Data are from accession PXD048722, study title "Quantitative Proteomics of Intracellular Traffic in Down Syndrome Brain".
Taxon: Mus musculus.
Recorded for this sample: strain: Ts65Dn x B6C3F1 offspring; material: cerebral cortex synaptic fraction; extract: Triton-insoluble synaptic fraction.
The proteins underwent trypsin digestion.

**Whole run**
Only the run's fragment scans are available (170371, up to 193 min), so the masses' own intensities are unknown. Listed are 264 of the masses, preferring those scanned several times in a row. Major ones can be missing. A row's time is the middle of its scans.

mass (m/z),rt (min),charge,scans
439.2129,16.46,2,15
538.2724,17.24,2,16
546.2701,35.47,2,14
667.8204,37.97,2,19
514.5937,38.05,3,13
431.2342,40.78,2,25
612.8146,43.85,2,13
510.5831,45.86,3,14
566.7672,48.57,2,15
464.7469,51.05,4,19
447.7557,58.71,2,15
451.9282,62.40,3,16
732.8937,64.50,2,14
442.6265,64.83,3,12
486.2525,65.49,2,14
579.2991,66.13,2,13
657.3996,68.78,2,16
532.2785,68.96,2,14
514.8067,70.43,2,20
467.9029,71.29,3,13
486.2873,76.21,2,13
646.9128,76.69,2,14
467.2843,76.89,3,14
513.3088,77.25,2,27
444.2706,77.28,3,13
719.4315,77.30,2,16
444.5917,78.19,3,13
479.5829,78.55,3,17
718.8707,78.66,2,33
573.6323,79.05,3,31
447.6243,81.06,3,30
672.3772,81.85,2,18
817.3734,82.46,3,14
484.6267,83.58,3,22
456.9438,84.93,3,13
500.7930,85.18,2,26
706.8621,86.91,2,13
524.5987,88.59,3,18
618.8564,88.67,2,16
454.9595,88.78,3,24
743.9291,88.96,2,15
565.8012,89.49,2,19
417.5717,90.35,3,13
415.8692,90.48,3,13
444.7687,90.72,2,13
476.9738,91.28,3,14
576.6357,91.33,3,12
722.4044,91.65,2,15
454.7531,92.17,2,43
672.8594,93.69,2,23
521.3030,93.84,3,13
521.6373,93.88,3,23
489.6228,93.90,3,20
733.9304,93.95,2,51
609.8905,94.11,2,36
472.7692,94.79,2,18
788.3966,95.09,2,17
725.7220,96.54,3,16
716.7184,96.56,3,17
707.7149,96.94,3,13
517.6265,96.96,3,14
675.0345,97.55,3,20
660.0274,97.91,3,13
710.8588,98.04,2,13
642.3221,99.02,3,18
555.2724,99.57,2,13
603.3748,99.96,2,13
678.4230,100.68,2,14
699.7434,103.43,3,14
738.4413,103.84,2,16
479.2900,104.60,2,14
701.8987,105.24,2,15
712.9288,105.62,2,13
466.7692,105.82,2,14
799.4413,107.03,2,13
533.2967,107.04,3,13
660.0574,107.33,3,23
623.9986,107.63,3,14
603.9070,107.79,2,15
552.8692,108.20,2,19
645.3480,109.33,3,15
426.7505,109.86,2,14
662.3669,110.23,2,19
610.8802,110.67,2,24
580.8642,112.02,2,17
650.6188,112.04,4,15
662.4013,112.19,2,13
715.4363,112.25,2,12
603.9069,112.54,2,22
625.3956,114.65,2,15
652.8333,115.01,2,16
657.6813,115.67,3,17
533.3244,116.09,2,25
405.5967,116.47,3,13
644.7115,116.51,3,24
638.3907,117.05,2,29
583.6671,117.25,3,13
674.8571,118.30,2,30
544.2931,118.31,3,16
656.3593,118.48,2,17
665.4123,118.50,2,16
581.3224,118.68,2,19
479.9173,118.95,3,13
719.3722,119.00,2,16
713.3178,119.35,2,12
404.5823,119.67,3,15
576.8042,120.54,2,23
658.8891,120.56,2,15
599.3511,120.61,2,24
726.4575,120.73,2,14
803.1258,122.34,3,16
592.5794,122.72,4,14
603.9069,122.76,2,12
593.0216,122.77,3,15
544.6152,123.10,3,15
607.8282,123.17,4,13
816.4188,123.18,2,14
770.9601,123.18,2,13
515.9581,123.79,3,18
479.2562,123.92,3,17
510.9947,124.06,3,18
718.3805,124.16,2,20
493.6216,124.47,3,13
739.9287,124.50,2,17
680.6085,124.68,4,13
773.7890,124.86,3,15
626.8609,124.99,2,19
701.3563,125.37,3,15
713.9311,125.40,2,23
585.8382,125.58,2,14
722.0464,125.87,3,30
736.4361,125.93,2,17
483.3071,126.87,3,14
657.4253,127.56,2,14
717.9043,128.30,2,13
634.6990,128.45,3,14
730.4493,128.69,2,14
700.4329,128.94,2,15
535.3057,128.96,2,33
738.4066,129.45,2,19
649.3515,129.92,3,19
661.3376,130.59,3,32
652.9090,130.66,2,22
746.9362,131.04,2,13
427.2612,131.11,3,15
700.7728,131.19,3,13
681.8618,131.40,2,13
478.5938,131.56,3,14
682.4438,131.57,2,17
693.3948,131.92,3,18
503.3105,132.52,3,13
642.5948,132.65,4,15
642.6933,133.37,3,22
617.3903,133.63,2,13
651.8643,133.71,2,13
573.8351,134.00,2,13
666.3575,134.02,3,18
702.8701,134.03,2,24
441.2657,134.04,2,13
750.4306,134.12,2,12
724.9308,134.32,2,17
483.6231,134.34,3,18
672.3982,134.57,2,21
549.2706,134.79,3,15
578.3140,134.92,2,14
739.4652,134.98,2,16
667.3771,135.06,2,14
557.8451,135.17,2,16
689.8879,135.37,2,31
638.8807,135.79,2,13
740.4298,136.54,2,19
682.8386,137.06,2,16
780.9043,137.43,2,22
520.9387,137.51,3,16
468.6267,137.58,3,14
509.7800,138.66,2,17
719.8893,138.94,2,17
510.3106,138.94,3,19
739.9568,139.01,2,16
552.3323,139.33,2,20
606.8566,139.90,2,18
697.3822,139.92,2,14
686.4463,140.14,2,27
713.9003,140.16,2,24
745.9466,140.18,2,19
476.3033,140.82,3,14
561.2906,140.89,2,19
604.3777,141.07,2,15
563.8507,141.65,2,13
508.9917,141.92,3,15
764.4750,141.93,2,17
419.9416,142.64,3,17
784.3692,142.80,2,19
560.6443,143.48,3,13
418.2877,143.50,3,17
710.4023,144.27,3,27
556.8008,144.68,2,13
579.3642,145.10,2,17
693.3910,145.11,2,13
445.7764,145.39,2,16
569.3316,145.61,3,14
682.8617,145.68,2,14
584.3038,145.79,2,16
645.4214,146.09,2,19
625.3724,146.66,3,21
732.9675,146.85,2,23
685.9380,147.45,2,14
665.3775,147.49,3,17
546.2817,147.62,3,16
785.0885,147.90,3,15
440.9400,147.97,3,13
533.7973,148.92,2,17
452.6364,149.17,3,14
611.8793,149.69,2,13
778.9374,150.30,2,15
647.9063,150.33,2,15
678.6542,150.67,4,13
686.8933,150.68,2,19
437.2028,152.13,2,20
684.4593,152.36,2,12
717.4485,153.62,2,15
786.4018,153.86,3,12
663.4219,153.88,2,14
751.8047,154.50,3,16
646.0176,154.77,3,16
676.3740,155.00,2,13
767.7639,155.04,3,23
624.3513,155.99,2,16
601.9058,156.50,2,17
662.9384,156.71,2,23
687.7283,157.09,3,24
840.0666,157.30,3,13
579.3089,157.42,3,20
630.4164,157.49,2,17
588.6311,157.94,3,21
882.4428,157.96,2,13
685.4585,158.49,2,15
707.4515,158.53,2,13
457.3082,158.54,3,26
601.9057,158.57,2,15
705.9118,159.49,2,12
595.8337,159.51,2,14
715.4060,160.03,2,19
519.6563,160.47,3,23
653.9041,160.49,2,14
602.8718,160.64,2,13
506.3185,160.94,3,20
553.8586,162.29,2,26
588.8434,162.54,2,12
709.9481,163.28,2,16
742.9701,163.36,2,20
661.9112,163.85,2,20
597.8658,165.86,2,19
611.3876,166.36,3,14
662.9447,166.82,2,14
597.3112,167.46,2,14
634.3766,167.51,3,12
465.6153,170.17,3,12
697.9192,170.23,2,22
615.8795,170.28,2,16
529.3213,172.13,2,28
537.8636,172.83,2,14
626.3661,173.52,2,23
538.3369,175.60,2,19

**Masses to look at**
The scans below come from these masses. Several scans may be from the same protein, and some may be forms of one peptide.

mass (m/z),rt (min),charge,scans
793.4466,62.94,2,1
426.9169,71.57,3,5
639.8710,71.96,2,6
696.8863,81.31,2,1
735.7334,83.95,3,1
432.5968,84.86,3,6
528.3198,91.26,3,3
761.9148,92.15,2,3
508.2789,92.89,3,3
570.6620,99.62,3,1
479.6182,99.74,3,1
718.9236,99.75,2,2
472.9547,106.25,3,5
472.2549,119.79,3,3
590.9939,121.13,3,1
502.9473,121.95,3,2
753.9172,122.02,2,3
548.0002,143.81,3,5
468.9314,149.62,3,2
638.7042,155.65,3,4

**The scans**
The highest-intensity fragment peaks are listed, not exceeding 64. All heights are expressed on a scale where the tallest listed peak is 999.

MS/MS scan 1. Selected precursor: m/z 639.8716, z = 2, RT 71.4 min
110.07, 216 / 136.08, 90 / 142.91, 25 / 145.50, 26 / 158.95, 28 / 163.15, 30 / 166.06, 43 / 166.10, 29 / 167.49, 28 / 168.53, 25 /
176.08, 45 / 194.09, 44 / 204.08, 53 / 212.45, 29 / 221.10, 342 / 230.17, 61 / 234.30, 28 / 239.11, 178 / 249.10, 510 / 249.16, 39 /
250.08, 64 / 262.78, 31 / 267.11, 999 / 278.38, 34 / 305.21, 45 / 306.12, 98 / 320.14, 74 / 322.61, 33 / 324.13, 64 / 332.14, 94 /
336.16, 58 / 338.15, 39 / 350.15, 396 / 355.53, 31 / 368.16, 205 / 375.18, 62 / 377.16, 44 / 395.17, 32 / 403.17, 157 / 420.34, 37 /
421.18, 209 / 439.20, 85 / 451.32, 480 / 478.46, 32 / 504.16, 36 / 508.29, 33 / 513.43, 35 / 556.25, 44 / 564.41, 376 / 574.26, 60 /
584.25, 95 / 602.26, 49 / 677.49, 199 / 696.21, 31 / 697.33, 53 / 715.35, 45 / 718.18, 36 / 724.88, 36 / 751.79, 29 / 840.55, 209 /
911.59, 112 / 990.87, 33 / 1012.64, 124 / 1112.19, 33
Peptide: EHTAYLIK(tmtpro)
Confidence in the match: firm
Protein: Cytochrome b-c1 complex subunit 1, mitochondrial (Uqcrc1, Q9CZ13)
Interpreted peaks:
110.07  Imm-H
136.08  Imm-Y
239.11  a2
249.10  b2-H2O
267.11  b2
305.21  cleaved tag
336.16  int(TAY)
350.15  b3-H2O
368.16  b3
421.18  b4-H2O
439.20  b4
451.32  y1
564.41  y2
574.26  a5
584.25  b5-H2O
602.26  b5
677.49  y3
697.33  b6-H2O
715.35  b6
840.55  y4
911.59  y5
1012.64  y6

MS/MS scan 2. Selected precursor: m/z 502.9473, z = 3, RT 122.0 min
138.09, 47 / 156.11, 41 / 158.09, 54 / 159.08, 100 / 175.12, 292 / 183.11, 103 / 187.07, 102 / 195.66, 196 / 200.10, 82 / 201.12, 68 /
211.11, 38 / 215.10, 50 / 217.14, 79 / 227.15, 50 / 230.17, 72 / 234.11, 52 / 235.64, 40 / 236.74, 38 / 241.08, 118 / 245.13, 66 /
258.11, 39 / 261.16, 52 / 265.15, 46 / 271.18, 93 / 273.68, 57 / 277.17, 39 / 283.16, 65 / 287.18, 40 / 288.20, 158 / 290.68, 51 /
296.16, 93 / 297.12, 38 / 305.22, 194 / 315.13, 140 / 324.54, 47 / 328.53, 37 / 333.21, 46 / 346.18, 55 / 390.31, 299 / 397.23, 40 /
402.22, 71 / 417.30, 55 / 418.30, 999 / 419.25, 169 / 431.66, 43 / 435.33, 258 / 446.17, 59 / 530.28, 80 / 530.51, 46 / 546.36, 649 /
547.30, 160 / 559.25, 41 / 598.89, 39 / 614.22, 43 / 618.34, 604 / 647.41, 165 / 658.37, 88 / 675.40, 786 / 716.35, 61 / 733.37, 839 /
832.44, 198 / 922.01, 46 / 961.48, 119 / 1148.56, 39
Peptide: (tmtpro)-IQEVDAQMLR
Confidence in the match: firm
Protein: Cytochrome b-c1 complex subunit 1, mitochondrial (Uqcrc1, Q9CZ13)
Interpreted peaks:
158.09  y1-NH3
159.08  int(DA-CO)
175.12  y1
187.07  int(DA)
200.10  int(AQ)
215.10  int(VD)
217.14  int(ML-CO)
245.13  int(ML)
258.11  int(QE)
271.18  y2-NH3
288.20  y2
305.22  cleaved tag
315.13  int(DAQ)
390.31  a1
402.22  y3-NH3
418.30  b1
419.25  y3
446.17  int(DAQM)
530.28  y4-NH3
546.36  b2
547.30  y4
618.34  y5
647.41  a3
658.37  b3-NH3
675.40  b3
716.35  y6-NH3
733.37  y6
832.44  y7
961.48  y8

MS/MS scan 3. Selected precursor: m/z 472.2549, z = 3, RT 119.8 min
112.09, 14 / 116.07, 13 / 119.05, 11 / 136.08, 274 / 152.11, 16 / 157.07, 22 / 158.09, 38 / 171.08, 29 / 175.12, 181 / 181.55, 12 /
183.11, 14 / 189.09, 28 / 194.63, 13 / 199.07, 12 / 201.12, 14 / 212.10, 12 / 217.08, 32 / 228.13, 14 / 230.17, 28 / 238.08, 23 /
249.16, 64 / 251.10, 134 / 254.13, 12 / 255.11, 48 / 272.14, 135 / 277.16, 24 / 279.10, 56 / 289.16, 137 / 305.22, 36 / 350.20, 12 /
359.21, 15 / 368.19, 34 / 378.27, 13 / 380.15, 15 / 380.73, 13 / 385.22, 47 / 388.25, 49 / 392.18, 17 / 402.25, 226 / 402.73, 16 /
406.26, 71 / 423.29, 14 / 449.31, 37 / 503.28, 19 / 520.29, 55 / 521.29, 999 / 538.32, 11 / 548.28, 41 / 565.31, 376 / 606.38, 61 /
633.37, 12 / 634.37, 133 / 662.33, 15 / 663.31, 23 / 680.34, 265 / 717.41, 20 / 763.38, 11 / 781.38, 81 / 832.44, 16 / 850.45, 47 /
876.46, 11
Peptide: (tmtpro)-TDLTDYLNR
Confidence in the match: firm
Protein: Cytochrome b-c1 complex subunit 1, mitochondrial (Uqcrc1, Q9CZ13)
Interpreted peaks:
112.09  Imm-R-NH3
136.08  Imm-Y
158.09  y1-NH3
175.12  y1
189.09  int(TD-CO)
199.07  int(TD-H2O)
217.08  int(TD)
228.13  int(LN)
249.16  int(YL-CO)
251.10  int(DY-CO)
272.14  y2-NH3
277.16  int(YL)
279.10  int(DY)
289.16  y2
305.22  cleaved tag
378.27  a1
380.15  int(TDY)
385.22  y3-NH3
392.18  int(DYL)
402.25  y3
406.26  b1
503.28  b2-H2O
521.29  b2
548.28  y4-NH3
565.31  y4
606.38  a3
634.37  b3
662.33  y5-H2O
663.31  y5-NH3
680.34  y5
717.41  b4-H2O
763.38  y6-H2O
781.38  y6
832.44  b5-H2O
850.45  b5
876.46  y7-H2O

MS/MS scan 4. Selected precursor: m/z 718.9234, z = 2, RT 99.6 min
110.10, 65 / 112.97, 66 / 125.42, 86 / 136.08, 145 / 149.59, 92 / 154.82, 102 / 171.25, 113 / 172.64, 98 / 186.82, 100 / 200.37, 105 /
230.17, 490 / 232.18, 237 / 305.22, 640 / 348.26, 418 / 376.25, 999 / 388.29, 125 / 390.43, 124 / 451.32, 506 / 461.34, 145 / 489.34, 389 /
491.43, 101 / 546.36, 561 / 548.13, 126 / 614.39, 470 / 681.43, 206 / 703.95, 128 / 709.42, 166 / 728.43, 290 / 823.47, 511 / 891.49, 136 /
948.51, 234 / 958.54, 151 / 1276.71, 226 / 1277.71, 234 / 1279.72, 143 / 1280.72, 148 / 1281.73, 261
Peptide: (tmtpro)-ALGYNYK(tmtpro)
Confidence in the match: firm
Protein: Rab GTPase-binding effector protein 1 (Rabep1, O35551)
Interpreted peaks:
136.08  Imm-Y
305.22  cleaved tag
348.26  a1
376.25  b1
451.32  y1
461.34  a2
489.34  b2
546.36  b3
614.39  y2
681.43  a4
709.42  b4
728.43  y3
823.47  b5
891.49  y4
948.51  y5

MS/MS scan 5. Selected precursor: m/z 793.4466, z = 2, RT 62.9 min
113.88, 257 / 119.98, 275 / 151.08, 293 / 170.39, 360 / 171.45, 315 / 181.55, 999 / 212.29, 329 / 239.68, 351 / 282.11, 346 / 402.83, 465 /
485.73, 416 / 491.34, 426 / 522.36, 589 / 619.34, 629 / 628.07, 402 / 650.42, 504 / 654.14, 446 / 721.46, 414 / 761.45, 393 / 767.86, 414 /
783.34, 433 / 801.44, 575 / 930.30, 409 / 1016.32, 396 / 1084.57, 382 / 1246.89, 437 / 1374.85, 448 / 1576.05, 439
Peptide: (tmtpro)-GAADM(ox)VAQAK(tmtpro)
Confidence in the match: good
Protein: Dihydropyrimidinase-related protein 4 (Dpysl4, O35098)
Interpreted peaks:
522.36  y2
619.34  b4
650.42  y3
721.46  y4
761.45  p-CH4SO 2+
801.44  b6-CH4SO

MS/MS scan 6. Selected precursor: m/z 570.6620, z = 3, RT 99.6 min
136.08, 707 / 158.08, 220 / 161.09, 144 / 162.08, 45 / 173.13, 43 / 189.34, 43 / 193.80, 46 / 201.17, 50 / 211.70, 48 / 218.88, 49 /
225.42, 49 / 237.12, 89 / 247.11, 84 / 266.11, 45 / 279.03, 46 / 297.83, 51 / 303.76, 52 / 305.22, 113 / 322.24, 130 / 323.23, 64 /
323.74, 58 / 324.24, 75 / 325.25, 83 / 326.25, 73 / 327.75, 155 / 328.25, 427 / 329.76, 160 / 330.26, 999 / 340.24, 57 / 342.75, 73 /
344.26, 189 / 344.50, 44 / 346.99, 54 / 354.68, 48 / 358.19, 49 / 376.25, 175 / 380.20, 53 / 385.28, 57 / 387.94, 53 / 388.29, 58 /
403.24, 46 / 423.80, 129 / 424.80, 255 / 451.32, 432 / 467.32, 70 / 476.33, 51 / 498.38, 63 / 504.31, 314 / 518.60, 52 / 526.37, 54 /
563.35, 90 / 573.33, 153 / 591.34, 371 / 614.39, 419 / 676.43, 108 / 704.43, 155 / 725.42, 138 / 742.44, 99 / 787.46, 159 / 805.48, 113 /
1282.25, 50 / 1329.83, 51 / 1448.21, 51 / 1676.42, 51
Peptide: (tmtpro)-AQSLTYQYK(tmtpro)
Confidence in the match: firm
Protein: Elongator complex protein 6 (Elp6, Q8BK75)
Interpreted peaks:
136.08  Imm-Y
305.22  cleaved tag
376.25  b1
451.32  y1
504.31  b2
563.35  a3
573.33  b3-H2O
591.34  b3
614.39  y2
676.43  a4
704.43  b4
725.42  y3-NH3
742.44  y3
787.46  b5-H2O
805.48  b5

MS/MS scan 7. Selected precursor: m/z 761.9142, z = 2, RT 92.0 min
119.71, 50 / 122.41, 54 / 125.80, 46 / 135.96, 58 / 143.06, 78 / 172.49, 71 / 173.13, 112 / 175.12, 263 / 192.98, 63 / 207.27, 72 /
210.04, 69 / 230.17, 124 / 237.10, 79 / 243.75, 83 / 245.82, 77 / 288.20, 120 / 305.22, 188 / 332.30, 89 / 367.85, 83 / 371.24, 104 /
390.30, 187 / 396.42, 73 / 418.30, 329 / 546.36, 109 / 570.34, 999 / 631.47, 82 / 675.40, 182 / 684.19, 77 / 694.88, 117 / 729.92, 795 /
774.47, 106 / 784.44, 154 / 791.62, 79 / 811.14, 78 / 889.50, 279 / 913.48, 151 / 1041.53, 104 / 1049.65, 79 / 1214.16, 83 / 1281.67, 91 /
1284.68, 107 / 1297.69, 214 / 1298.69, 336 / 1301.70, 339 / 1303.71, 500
Relative to scan 2, the neutral mass is about 15.99 Da heavier. Shared peaks include that scan's b1, b2, b3, y1 and y2.
Peptide: (tmtpro)-IQEVDAQM(ox)LR
Confidence in the match: firm
Protein: Cytochrome b-c1 complex subunit 1, mitochondrial (Uqcrc1, Q9CZ13)
Interpreted peaks:
175.12  y1
288.20  y2
305.22  cleaved tag
371.24  y3-CH4SO
390.30  a1
418.30  b1
546.36  b2
570.34  y5-CH4SO
675.40  b3
729.92  p-CH4SO 2+
774.47  b4
784.44  y7-CH4SO
889.50  b5
913.48  y8-CH4SO
1041.53  y9-CH4SO

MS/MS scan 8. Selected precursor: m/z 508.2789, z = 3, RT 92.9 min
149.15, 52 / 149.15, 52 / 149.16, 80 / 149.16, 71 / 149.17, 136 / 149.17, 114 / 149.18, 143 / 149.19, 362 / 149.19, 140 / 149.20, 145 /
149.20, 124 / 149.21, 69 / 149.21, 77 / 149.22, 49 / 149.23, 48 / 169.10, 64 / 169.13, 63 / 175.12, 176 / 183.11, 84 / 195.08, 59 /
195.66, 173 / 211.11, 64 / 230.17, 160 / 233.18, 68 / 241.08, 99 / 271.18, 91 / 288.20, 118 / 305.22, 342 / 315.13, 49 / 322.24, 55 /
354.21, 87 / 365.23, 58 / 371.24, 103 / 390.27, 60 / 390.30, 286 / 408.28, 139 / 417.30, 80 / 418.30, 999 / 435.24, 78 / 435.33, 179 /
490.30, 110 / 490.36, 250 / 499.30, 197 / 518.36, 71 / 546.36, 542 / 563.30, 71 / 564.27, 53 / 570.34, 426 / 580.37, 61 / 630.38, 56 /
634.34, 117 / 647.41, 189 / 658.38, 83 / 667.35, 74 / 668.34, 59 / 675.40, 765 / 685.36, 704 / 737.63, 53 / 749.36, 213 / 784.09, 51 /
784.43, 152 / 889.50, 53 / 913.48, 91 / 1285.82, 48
The same neutral mass as scan 7, in a different charge state. Shared peaks include that scan's b1, b2, b3, b5, y1 and y2.
Peptide: (tmtpro)-IQEVDAQM(ox)LR
Confidence in the match: firm
Protein: Cytochrome b-c1 complex subunit 1, mitochondrial (Uqcrc1, Q9CZ13)
Interpreted peaks:
175.12  y1
271.18  y2-NH3
288.20  y2
305.22  cleaved tag
315.13  int(DAQ)
371.24  y3-CH4SO
390.30  a1
418.30  b1
435.24  y3
499.30  y4-CH4SO
518.36  a2
546.36  b2
563.30  y4
570.34  y5-CH4SO
634.34  y5
647.41  a3
658.38  b3-NH3
675.40  b3
685.36  y6-CH4SO
749.36  y6
784.43  y7-CH4SO
889.50  b5
913.48  y8-CH4SO

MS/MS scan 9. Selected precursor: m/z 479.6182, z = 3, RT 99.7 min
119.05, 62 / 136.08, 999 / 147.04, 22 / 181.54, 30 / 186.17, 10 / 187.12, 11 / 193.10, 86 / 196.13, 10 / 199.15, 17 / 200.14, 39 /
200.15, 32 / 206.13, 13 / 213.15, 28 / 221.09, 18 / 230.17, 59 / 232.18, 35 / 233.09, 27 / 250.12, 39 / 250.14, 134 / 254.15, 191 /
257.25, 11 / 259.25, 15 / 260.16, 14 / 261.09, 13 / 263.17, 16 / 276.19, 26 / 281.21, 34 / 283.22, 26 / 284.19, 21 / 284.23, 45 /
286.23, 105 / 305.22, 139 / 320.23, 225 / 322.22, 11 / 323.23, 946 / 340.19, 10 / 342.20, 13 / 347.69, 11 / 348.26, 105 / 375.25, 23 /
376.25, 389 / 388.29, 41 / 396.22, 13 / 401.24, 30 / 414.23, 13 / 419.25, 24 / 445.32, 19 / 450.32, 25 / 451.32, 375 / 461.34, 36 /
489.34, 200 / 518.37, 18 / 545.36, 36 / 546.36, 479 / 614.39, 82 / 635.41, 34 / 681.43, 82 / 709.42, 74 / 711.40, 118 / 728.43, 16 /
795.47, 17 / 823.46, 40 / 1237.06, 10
Same neutral mass as scan 4, in a different charge state and at about the same time. The peaks in common include scan 4's b1, b2, b3, b4, b5, y1, y2 and y3.
Peptide: (tmtpro)-ALGYNYK(tmtpro)
Confidence in the match: firm
Protein: Rab GTPase-binding effector protein 1 (Rabep1, O35551)
Interpreted peaks:
136.08  Imm-Y
193.10  int(GY-CO)
221.09  int(GY)
305.22  cleaved tag
348.26  a1
376.25  b1
451.32  y1
461.34  a2
489.34  b2
518.37  a3
546.36  b3
614.39  y2
681.43  a4
709.42  b4
711.40  y3-NH3
728.43  y3
795.47  a5
823.46  b5

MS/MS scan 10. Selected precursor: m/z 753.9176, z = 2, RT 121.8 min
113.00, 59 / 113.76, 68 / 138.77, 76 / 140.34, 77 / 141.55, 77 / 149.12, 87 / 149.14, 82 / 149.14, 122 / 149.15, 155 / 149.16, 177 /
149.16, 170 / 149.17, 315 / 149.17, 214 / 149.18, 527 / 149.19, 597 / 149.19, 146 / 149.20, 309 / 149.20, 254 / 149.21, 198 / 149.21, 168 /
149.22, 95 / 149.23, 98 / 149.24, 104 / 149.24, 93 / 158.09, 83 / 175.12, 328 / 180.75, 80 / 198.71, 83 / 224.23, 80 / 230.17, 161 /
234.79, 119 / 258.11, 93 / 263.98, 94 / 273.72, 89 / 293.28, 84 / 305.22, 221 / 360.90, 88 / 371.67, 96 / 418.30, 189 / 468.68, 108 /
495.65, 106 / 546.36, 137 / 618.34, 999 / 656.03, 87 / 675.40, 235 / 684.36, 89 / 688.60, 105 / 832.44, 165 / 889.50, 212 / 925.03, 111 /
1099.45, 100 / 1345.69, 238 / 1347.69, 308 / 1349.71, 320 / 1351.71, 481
Same neutral mass as scan 2, at another charge and at about the same time. Shared peaks include that scan's b1, b2, b3, y1, y5 and y7.
Peptide: (tmtpro)-IQEVDAQMLR
Confidence in the match: firm
Protein: Cytochrome b-c1 complex subunit 1, mitochondrial (Uqcrc1, Q9CZ13)
Interpreted peaks:
158.09  y1-NH3
175.12  y1
305.22  cleaved tag
418.30  b1
546.36  b2
618.34  y5
675.40  b3
832.44  y7
889.50  b5

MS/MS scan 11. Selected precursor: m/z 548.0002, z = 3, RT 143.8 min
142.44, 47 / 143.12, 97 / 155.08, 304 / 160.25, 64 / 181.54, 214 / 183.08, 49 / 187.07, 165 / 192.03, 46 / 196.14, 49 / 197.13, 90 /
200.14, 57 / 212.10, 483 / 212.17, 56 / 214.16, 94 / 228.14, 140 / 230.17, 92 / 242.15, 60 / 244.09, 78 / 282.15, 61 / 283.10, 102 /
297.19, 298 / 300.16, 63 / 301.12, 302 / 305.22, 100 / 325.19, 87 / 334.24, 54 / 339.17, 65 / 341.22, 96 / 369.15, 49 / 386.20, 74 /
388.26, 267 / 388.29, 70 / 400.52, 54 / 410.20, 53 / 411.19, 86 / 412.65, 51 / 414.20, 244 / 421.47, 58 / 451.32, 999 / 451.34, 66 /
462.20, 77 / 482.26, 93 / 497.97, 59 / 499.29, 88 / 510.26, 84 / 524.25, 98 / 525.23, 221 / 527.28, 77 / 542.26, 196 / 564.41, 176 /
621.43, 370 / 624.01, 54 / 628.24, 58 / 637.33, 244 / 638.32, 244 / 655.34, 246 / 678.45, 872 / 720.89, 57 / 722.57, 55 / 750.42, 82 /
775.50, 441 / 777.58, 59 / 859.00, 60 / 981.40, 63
Peptide: QIGENLIVPGGIK(tmtpro)
Confidence in the match: firm
Protein: Dihydropyrimidinase-related protein 4 (Dpysl4, O35098)
Interpreted peaks:
155.08  int(PG)
187.07  int(GE)
197.13  int(VP)
200.14  int(NL-CO)
212.10  int(PGG)
214.16  a2
228.14  int(NL)
242.15  b2
244.09  int(EN)
282.15  b3-NH3
283.10  int(GEN-H2O)
300.16  int(IGE)
301.12  int(GEN)
305.22  cleaved tag
325.19  int(PGGI)
341.22  int(NLI)
388.26  y5 2+
410.20  b4-H2O
411.19  b4-NH3
414.20  int(IGEN)
451.32  y1
524.25  b5-H2O
525.23  b5-NH3
542.26  b5
564.41  y2
621.43  y3
637.33  b6-H2O
638.32  b6-NH3
655.34  b6
678.45  y4
750.42  b7-H2O
775.50  y5

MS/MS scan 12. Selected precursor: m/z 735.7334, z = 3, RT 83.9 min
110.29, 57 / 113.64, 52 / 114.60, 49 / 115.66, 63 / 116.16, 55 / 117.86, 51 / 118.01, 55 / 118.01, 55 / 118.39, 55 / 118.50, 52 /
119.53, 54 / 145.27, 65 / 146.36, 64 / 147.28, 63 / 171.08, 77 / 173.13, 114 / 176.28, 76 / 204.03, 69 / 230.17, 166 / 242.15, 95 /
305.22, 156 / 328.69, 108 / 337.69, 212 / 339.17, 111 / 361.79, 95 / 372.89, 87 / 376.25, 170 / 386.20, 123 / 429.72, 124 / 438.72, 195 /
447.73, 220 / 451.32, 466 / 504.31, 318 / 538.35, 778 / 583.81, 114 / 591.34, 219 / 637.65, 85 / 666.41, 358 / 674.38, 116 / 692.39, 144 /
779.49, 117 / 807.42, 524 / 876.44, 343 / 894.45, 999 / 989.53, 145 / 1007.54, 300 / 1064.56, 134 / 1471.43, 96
Peptide: (tmtpro)-AQSTDSLGTSSSLQSK(tmtpro)
Confidence in the match: firm
Protein: Rab GTPase-binding effector protein 1 (Rabep1, O35551)
Interpreted peaks:
242.15  int(LQ)
305.22  cleaved tag
376.25  b1
451.32  y1
504.31  b2
538.35  y2
591.34  b3
666.41  y3
674.38  b4-H2O
692.39  b4
779.49  y4
807.42  b5
876.44  b6-H2O
894.45  b6
989.53  b7-H2O
1007.54  b7
1064.56  b8

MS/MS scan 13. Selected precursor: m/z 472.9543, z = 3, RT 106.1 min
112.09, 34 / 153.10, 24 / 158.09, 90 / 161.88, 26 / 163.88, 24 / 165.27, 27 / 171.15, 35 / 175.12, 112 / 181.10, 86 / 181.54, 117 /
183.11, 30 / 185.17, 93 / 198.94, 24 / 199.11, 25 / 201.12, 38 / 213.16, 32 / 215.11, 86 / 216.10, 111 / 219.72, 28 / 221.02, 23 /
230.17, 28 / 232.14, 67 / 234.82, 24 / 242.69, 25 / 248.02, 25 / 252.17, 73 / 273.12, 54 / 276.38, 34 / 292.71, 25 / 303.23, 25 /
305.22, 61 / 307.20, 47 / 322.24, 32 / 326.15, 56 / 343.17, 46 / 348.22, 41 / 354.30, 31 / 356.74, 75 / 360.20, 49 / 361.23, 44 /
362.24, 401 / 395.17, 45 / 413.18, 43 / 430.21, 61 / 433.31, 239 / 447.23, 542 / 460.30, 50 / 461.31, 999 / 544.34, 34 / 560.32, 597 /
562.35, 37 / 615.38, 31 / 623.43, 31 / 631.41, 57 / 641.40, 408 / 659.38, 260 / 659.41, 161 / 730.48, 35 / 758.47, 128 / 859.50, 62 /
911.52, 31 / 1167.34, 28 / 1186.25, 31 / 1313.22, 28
Peptide: (tmtpro)-GVPTVVISQGR
Confidence in the match: firm
Protein: Dihydropyrimidinase-related protein 4 (Dpysl4, O35098)
Interpreted peaks:
112.09  Imm-R-NH3
158.09  y1-NH3
175.12  y1
181.10  int(PT-H2O)
183.11  int(TV-H2O)
185.17  int(VI-CO)
199.11  int(PT)
201.12  int(TV)
213.16  int(VI)
215.11  y2-NH3
216.10  int(SQ)
232.14  y2
273.12  int(SQG)
305.22  cleaved tag
343.17  y3-NH3
360.20  y3
362.24  b1
430.21  y4-NH3
433.31  a2
447.23  y4
461.31  b2
560.32  y5
631.41  a4
641.40  b4-H2O
659.38  y6
659.41  b4
859.50  y8

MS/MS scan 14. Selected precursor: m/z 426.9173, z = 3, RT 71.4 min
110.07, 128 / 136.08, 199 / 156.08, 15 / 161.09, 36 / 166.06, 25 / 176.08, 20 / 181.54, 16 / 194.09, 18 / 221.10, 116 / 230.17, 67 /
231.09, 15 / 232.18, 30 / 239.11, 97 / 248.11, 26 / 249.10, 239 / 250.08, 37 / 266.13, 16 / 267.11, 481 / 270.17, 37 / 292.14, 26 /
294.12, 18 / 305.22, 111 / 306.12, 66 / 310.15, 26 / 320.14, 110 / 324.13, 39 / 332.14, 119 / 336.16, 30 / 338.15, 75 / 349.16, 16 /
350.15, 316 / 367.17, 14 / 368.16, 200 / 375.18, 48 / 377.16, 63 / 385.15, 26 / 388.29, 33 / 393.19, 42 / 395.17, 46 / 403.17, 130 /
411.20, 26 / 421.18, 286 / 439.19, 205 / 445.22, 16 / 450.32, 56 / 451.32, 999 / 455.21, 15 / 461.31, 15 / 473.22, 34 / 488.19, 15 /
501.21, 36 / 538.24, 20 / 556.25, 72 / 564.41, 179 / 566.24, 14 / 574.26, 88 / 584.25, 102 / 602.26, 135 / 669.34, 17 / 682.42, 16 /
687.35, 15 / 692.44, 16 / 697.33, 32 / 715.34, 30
Same neutral mass as scan 1, at another charge and at about the same time. Shared peaks include that scan's b2, b3, b4, b5, b6, y1 and y2.
Peptide: EHTAYLIK(tmtpro)
Confidence in the match: firm
Protein: Cytochrome b-c1 complex subunit 1, mitochondrial (Uqcrc1, Q9CZ13)
Interpreted peaks:
110.07  Imm-H
136.08  Imm-Y
239.11  a2
249.10  b2-H2O
267.11  b2
292.14  int(HTA-H2O)
305.22  cleaved tag
310.15  int(HTA)
336.16  int(TAY)
350.15  b3-H2O
368.16  b3
411.20  a4
421.18  b4-H2O
439.19  b4
451.32  y1
473.22  int(HTAY)
564.41  y2
574.26  a5
584.25  b5-H2O
602.26  b5
687.35  a6
697.33  b6-H2O
715.34  b6

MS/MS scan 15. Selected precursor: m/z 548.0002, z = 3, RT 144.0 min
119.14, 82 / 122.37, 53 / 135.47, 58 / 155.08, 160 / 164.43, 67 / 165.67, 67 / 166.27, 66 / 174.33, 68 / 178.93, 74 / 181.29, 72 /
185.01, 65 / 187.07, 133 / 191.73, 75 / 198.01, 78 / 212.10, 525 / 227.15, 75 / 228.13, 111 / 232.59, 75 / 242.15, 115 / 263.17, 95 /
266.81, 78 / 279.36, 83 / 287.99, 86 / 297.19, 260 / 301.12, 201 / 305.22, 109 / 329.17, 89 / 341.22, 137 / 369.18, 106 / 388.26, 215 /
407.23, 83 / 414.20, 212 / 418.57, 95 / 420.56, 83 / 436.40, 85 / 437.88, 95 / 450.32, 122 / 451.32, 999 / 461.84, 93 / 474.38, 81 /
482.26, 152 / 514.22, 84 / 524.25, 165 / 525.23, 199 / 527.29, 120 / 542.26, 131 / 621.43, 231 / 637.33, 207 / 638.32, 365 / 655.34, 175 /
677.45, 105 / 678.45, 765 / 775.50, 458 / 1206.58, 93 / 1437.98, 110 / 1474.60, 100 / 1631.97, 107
Same precursor as scan 11 and at about the same time. Shared peaks include scan 11's b2, b5, b6, y1, y3, y4, y5 and y5 2+.
Peptide: QIGENLIVPGGIK(tmtpro)
Confidence in the match: firm
Protein: Dihydropyrimidinase-related protein 4 (Dpysl4, O35098)
Interpreted peaks:
155.08  int(PG)
187.07  int(GE)
212.10  int(PGG)
228.13  int(NL)
242.15  b2
301.12  int(GEN)
305.22  cleaved tag
341.22  int(NLI)
388.26  y5 2+
414.20  int(IGEN)
451.32  y1
524.25  b5-H2O
525.23  b5-NH3
542.26  b5
621.43  y3
637.33  b6-H2O
638.32  b6-NH3
655.34  b6
678.45  y4
775.50  y5

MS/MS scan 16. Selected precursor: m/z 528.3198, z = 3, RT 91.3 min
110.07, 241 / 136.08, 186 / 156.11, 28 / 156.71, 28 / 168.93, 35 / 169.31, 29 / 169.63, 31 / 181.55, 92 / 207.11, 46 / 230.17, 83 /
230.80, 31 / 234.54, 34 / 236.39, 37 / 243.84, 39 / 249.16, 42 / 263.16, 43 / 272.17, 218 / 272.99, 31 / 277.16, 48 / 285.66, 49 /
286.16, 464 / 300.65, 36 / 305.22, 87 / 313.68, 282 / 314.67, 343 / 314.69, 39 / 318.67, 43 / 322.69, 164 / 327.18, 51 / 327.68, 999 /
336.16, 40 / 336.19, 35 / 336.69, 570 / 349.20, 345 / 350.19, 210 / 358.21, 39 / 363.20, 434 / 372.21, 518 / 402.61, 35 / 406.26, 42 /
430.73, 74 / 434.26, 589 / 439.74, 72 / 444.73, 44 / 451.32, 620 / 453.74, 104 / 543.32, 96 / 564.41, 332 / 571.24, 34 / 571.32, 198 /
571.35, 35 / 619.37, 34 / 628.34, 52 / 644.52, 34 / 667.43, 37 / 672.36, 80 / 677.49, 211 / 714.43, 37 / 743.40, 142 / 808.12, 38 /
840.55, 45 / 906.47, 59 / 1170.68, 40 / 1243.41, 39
Against scan 14, this peptide measures about 304.21 Da heavier. Recurring here: that scan's y1 and y2. Shifted by that mass: scan 14's b2 to 571.32, b3 to 672.36, b4 to 743.40, b5 to 906.47.
Peptide: (tmtpro)-EHTAYLIK(tmtpro)
Confidence in the match: firm
Protein: Cytochrome b-c1 complex subunit 1, mitochondrial (Uqcrc1, Q9CZ13)
Interpreted peaks:
110.07  Imm-H
136.08  Imm-Y
277.16  b2-H2O 2+
286.16  b2 2+
305.22  cleaved tag
327.68  b3-H2O 2+
336.16  int(TAY)
336.69  b3 2+
363.20  b4-H2O 2+
372.21  b4 2+
406.26  a1
434.26  b1
444.73  b5-H2O 2+
451.32  y1
453.74  b5 2+
543.32  a2
564.41  y2
571.32  b2
672.36  b3
677.49  y3
743.40  b4
840.55  y4
906.47  b5

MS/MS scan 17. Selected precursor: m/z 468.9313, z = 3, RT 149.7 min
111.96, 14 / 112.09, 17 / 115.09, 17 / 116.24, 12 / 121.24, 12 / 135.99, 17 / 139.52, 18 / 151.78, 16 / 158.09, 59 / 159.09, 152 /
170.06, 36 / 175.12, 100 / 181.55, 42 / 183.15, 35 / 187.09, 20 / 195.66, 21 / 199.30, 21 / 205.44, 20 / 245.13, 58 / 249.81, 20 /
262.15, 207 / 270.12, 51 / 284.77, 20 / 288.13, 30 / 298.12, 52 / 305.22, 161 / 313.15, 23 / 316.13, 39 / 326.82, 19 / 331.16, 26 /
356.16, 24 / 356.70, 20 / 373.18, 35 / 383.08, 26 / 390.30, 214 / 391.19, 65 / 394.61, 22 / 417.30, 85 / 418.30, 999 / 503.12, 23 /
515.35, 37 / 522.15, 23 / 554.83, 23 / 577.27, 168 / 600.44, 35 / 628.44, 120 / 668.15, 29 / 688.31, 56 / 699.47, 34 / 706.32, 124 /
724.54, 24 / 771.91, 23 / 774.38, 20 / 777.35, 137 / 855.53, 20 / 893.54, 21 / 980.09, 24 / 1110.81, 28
Peptide: (tmtpro)-IPLAEWESR
Confidence in the match: firm
Protein: Cytochrome b-c1 complex subunit 1, mitochondrial (Uqcrc1, Q9CZ13)
Interpreted peaks:
112.09  Imm-R-NH3
158.09  y1-NH3
159.09  Imm-W
175.12  y1
245.13  y2-NH3
262.15  y2
288.13  int(EW-CO)
298.12  int(EW-H2O)
305.22  cleaved tag
316.13  int(EW)
373.18  y3-H2O
390.30  a1
391.19  y3
418.30  b1
515.35  b2
577.27  y4
600.44  a3
628.44  b3
688.31  y5-H2O
699.47  b4
706.32  y5
777.35  y6

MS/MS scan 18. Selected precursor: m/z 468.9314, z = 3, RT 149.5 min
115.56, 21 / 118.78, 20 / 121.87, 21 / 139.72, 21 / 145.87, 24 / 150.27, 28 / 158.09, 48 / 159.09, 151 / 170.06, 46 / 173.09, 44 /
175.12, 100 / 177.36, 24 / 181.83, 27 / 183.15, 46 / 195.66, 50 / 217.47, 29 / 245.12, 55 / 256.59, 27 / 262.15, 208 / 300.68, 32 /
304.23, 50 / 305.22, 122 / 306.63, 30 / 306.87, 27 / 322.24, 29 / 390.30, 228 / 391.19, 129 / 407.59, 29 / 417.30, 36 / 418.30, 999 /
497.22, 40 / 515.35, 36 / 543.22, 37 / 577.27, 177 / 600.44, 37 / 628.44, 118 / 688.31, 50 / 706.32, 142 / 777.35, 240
Same precursor as scan 17 and at about the same time. Recurring here: scan 17's b2, b3, y1, y2, y3, y4, y5 and y6.
Peptide: (tmtpro)-IPLAEWESR
Confidence in the match: firm
Protein: Cytochrome b-c1 complex subunit 1, mitochondrial (Uqcrc1, Q9CZ13)
Interpreted peaks:
158.09  y1-NH3
159.09  Imm-W
175.12  y1
245.12  y2-NH3
262.15  y2
305.22  cleaved tag
390.30  a1
391.19  y3
418.30  b1
515.35  b2
577.27  y4
600.44  a3
628.44  b3
688.31  y5-H2O
706.32  y5
777.35  y6

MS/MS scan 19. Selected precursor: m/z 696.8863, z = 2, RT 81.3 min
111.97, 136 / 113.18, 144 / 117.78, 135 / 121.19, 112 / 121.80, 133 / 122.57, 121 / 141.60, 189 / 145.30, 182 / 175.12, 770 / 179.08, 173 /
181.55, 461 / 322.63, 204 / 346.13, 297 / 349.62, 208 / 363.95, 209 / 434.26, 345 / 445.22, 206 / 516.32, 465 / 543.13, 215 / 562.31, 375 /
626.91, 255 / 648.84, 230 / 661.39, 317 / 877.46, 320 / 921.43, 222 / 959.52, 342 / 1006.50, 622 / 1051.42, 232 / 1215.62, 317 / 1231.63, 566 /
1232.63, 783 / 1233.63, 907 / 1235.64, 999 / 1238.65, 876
Peptide: (tmtpro)-EQVSEELVR
Confidence in the match: firm
Protein: Rab GTPase-binding effector protein 1 (Rabep1, O35551)
Interpreted peaks:
175.12  y1
346.13  int(SEE)
434.26  b1
516.32  y4
562.31  b2
661.39  b3
877.46  b5
959.52  y8
1006.50  b6

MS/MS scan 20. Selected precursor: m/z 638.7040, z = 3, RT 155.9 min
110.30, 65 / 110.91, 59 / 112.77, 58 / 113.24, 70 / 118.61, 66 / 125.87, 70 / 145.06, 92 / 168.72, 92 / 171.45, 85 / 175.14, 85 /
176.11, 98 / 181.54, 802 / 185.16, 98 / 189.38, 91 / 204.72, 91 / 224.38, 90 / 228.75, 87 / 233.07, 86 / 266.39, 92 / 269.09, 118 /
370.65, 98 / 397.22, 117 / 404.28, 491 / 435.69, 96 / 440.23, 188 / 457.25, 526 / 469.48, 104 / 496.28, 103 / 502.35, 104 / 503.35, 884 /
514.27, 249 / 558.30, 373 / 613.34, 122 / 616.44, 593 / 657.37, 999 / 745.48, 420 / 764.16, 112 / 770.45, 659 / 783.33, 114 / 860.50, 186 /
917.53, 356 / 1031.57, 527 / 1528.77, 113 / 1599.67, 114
Peptide: (tmtpro)-VVLEDGNLLVTPGAGR
Confidence in the match: firm
Protein: Dihydropyrimidinase-related protein 4 (Dpysl4, O35098)
Interpreted peaks:
404.28  b1
440.23  y5-NH3
457.25  y5
503.35  b2
558.30  y6
616.44  b3
657.37  y7
745.48  b4
770.45  y8
860.50  b5
917.53  b6
1031.57  b7

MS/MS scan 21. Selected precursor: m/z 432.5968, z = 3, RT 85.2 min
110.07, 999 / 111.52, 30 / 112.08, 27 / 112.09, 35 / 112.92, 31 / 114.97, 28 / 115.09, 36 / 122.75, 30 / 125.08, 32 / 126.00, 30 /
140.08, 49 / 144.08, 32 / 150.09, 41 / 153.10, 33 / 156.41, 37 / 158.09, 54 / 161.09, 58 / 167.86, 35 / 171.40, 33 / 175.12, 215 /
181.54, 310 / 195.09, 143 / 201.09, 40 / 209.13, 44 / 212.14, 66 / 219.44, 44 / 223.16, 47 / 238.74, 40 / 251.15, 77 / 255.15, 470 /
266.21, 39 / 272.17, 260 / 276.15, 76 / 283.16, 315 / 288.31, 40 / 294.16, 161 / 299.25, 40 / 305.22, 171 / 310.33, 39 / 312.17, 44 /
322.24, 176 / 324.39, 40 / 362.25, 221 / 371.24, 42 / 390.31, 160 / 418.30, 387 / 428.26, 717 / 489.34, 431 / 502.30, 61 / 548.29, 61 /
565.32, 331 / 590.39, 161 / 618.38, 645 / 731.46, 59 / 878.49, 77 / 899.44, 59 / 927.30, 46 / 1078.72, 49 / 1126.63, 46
Peptide: (tmtpro)-LAEIHGVPR
Confidence in the match: firm
Protein: Dihydropyrimidinase-related protein 4 (Dpysl4, O35098)
Interpreted peaks:
110.07  Imm-H
112.09  Imm-R-NH3
158.09  y1-NH3
175.12  y1
195.09  int(HG)
201.09  int(AE)
223.16  int(IH-CO)
251.15  int(IH)
255.15  y2-NH3
272.17  y2
283.16  y5 2+
294.16  int(HGV)
305.22  cleaved tag
371.24  y3
390.31  a1
418.30  b1
428.26  y4
489.34  b2
548.29  y5-NH3
565.32  y5
590.39  a3
618.38  b3
731.46  b4
878.49  y8

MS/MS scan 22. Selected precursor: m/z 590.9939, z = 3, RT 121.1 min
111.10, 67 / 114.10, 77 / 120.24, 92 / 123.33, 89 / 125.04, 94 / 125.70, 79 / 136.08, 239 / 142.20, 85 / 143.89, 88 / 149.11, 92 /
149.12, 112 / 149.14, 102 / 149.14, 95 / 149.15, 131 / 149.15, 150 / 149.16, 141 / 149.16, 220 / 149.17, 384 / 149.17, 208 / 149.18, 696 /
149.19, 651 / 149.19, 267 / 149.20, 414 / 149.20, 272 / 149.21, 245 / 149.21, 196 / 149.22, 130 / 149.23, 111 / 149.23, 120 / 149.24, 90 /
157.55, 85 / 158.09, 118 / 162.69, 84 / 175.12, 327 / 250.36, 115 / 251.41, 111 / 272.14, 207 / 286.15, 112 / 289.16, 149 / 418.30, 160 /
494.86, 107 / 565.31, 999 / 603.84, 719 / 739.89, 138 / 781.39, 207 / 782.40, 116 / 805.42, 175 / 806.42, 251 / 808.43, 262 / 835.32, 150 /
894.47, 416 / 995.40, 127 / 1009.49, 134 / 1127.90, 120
Compared with scan 3, this peptide measures about 356.22 Da heavier. Shared peaks include scan 3's y1, y2, y4 and y6.
Peptide: (tmtpro)-LSRTDLTDYLNR
Confidence in the match: firm
Protein: Cytochrome b-c1 complex subunit 1, mitochondrial (Uqcrc1, Q9CZ13)
Interpreted peaks:
136.08  Imm-Y
158.09  y1-NH3
175.12  y1
272.14  y2-NH3
289.16  y2
418.30  b1
565.31  y4
603.84  b8 2+
781.39  y6
894.47  y7

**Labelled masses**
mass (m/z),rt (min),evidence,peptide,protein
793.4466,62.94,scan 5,(tmtpro)-GAADM(ox)VAQAK(tmtpro),Dpysl4
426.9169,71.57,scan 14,EHTAYLIK(tmtpro),Uqcrc1
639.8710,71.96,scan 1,EHTAYLIK(tmtpro),Uqcrc1
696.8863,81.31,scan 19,(tmtpro)-EQVSEELVR,Rabep1
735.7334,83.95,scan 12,(tmtpro)-AQSTDSLGTSSSLQSK(tmtpro),Rabep1
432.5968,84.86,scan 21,(tmtpro)-LAEIHGVPR,Dpysl4
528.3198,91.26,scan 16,(tmtpro)-EHTAYLIK(tmtpro),Uqcrc1
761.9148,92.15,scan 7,(tmtpro)-IQEVDAQM(ox)LR,Uqcrc1
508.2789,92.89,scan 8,(tmtpro)-IQEVDAQM(ox)LR,Uqcrc1
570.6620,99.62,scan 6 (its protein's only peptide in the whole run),(tmtpro)-AQSLTYQYK(tmtpro),Elp6 (rests on one peptide)
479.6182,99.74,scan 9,(tmtpro)-ALGYNYK(tmtpro),Rabep1
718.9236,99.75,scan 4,(tmtpro)-ALGYNYK(tmtpro),Rabep1
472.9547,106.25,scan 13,(tmtpro)-GVPTVVISQGR,Dpysl4
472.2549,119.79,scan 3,(tmtpro)-TDLTDYLNR,Uqcrc1
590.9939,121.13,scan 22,(tmtpro)-LSRTDLTDYLNR,Uqcrc1
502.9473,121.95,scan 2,(tmtpro)-IQEVDAQMLR,Uqcrc1
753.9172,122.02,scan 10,(tmtpro)-IQEVDAQMLR,Uqcrc1
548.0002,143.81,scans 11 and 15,QIGENLIVPGGIK(tmtpro),Dpysl4
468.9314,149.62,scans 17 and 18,(tmtpro)-IPLAEWESR,Uqcrc1
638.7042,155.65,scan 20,(tmtpro)-VVLEDGNLLVTPGAGR,Dpysl4

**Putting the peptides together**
- Scans 1, 2, 3, 7, 8, 10, 14, 16, 17, 18 and 22: 5 peptides of Cytochrome b-c1 complex subunit 1, mitochondrial (Uqcrc1, Q9CZ13). These scans cover residues 127-134, 211-222 and 424-442 of its 480 residues.
- Scans 4, 9, 12 and 19: 3 peptides of Rab GTPase-binding effector protein 1 (Rabep1, O35551). These scans cover residues 405-427 and 636-644 of its 862 residues.
- Scans 5, 11, 13, 15, 20 and 21: 5 peptides of Dihydropyrimidinase-related protein 4 (Dpysl4, O35098). These scans cover residues 44-56, 259-268, 441-467 and 488-496 of its 572 residues.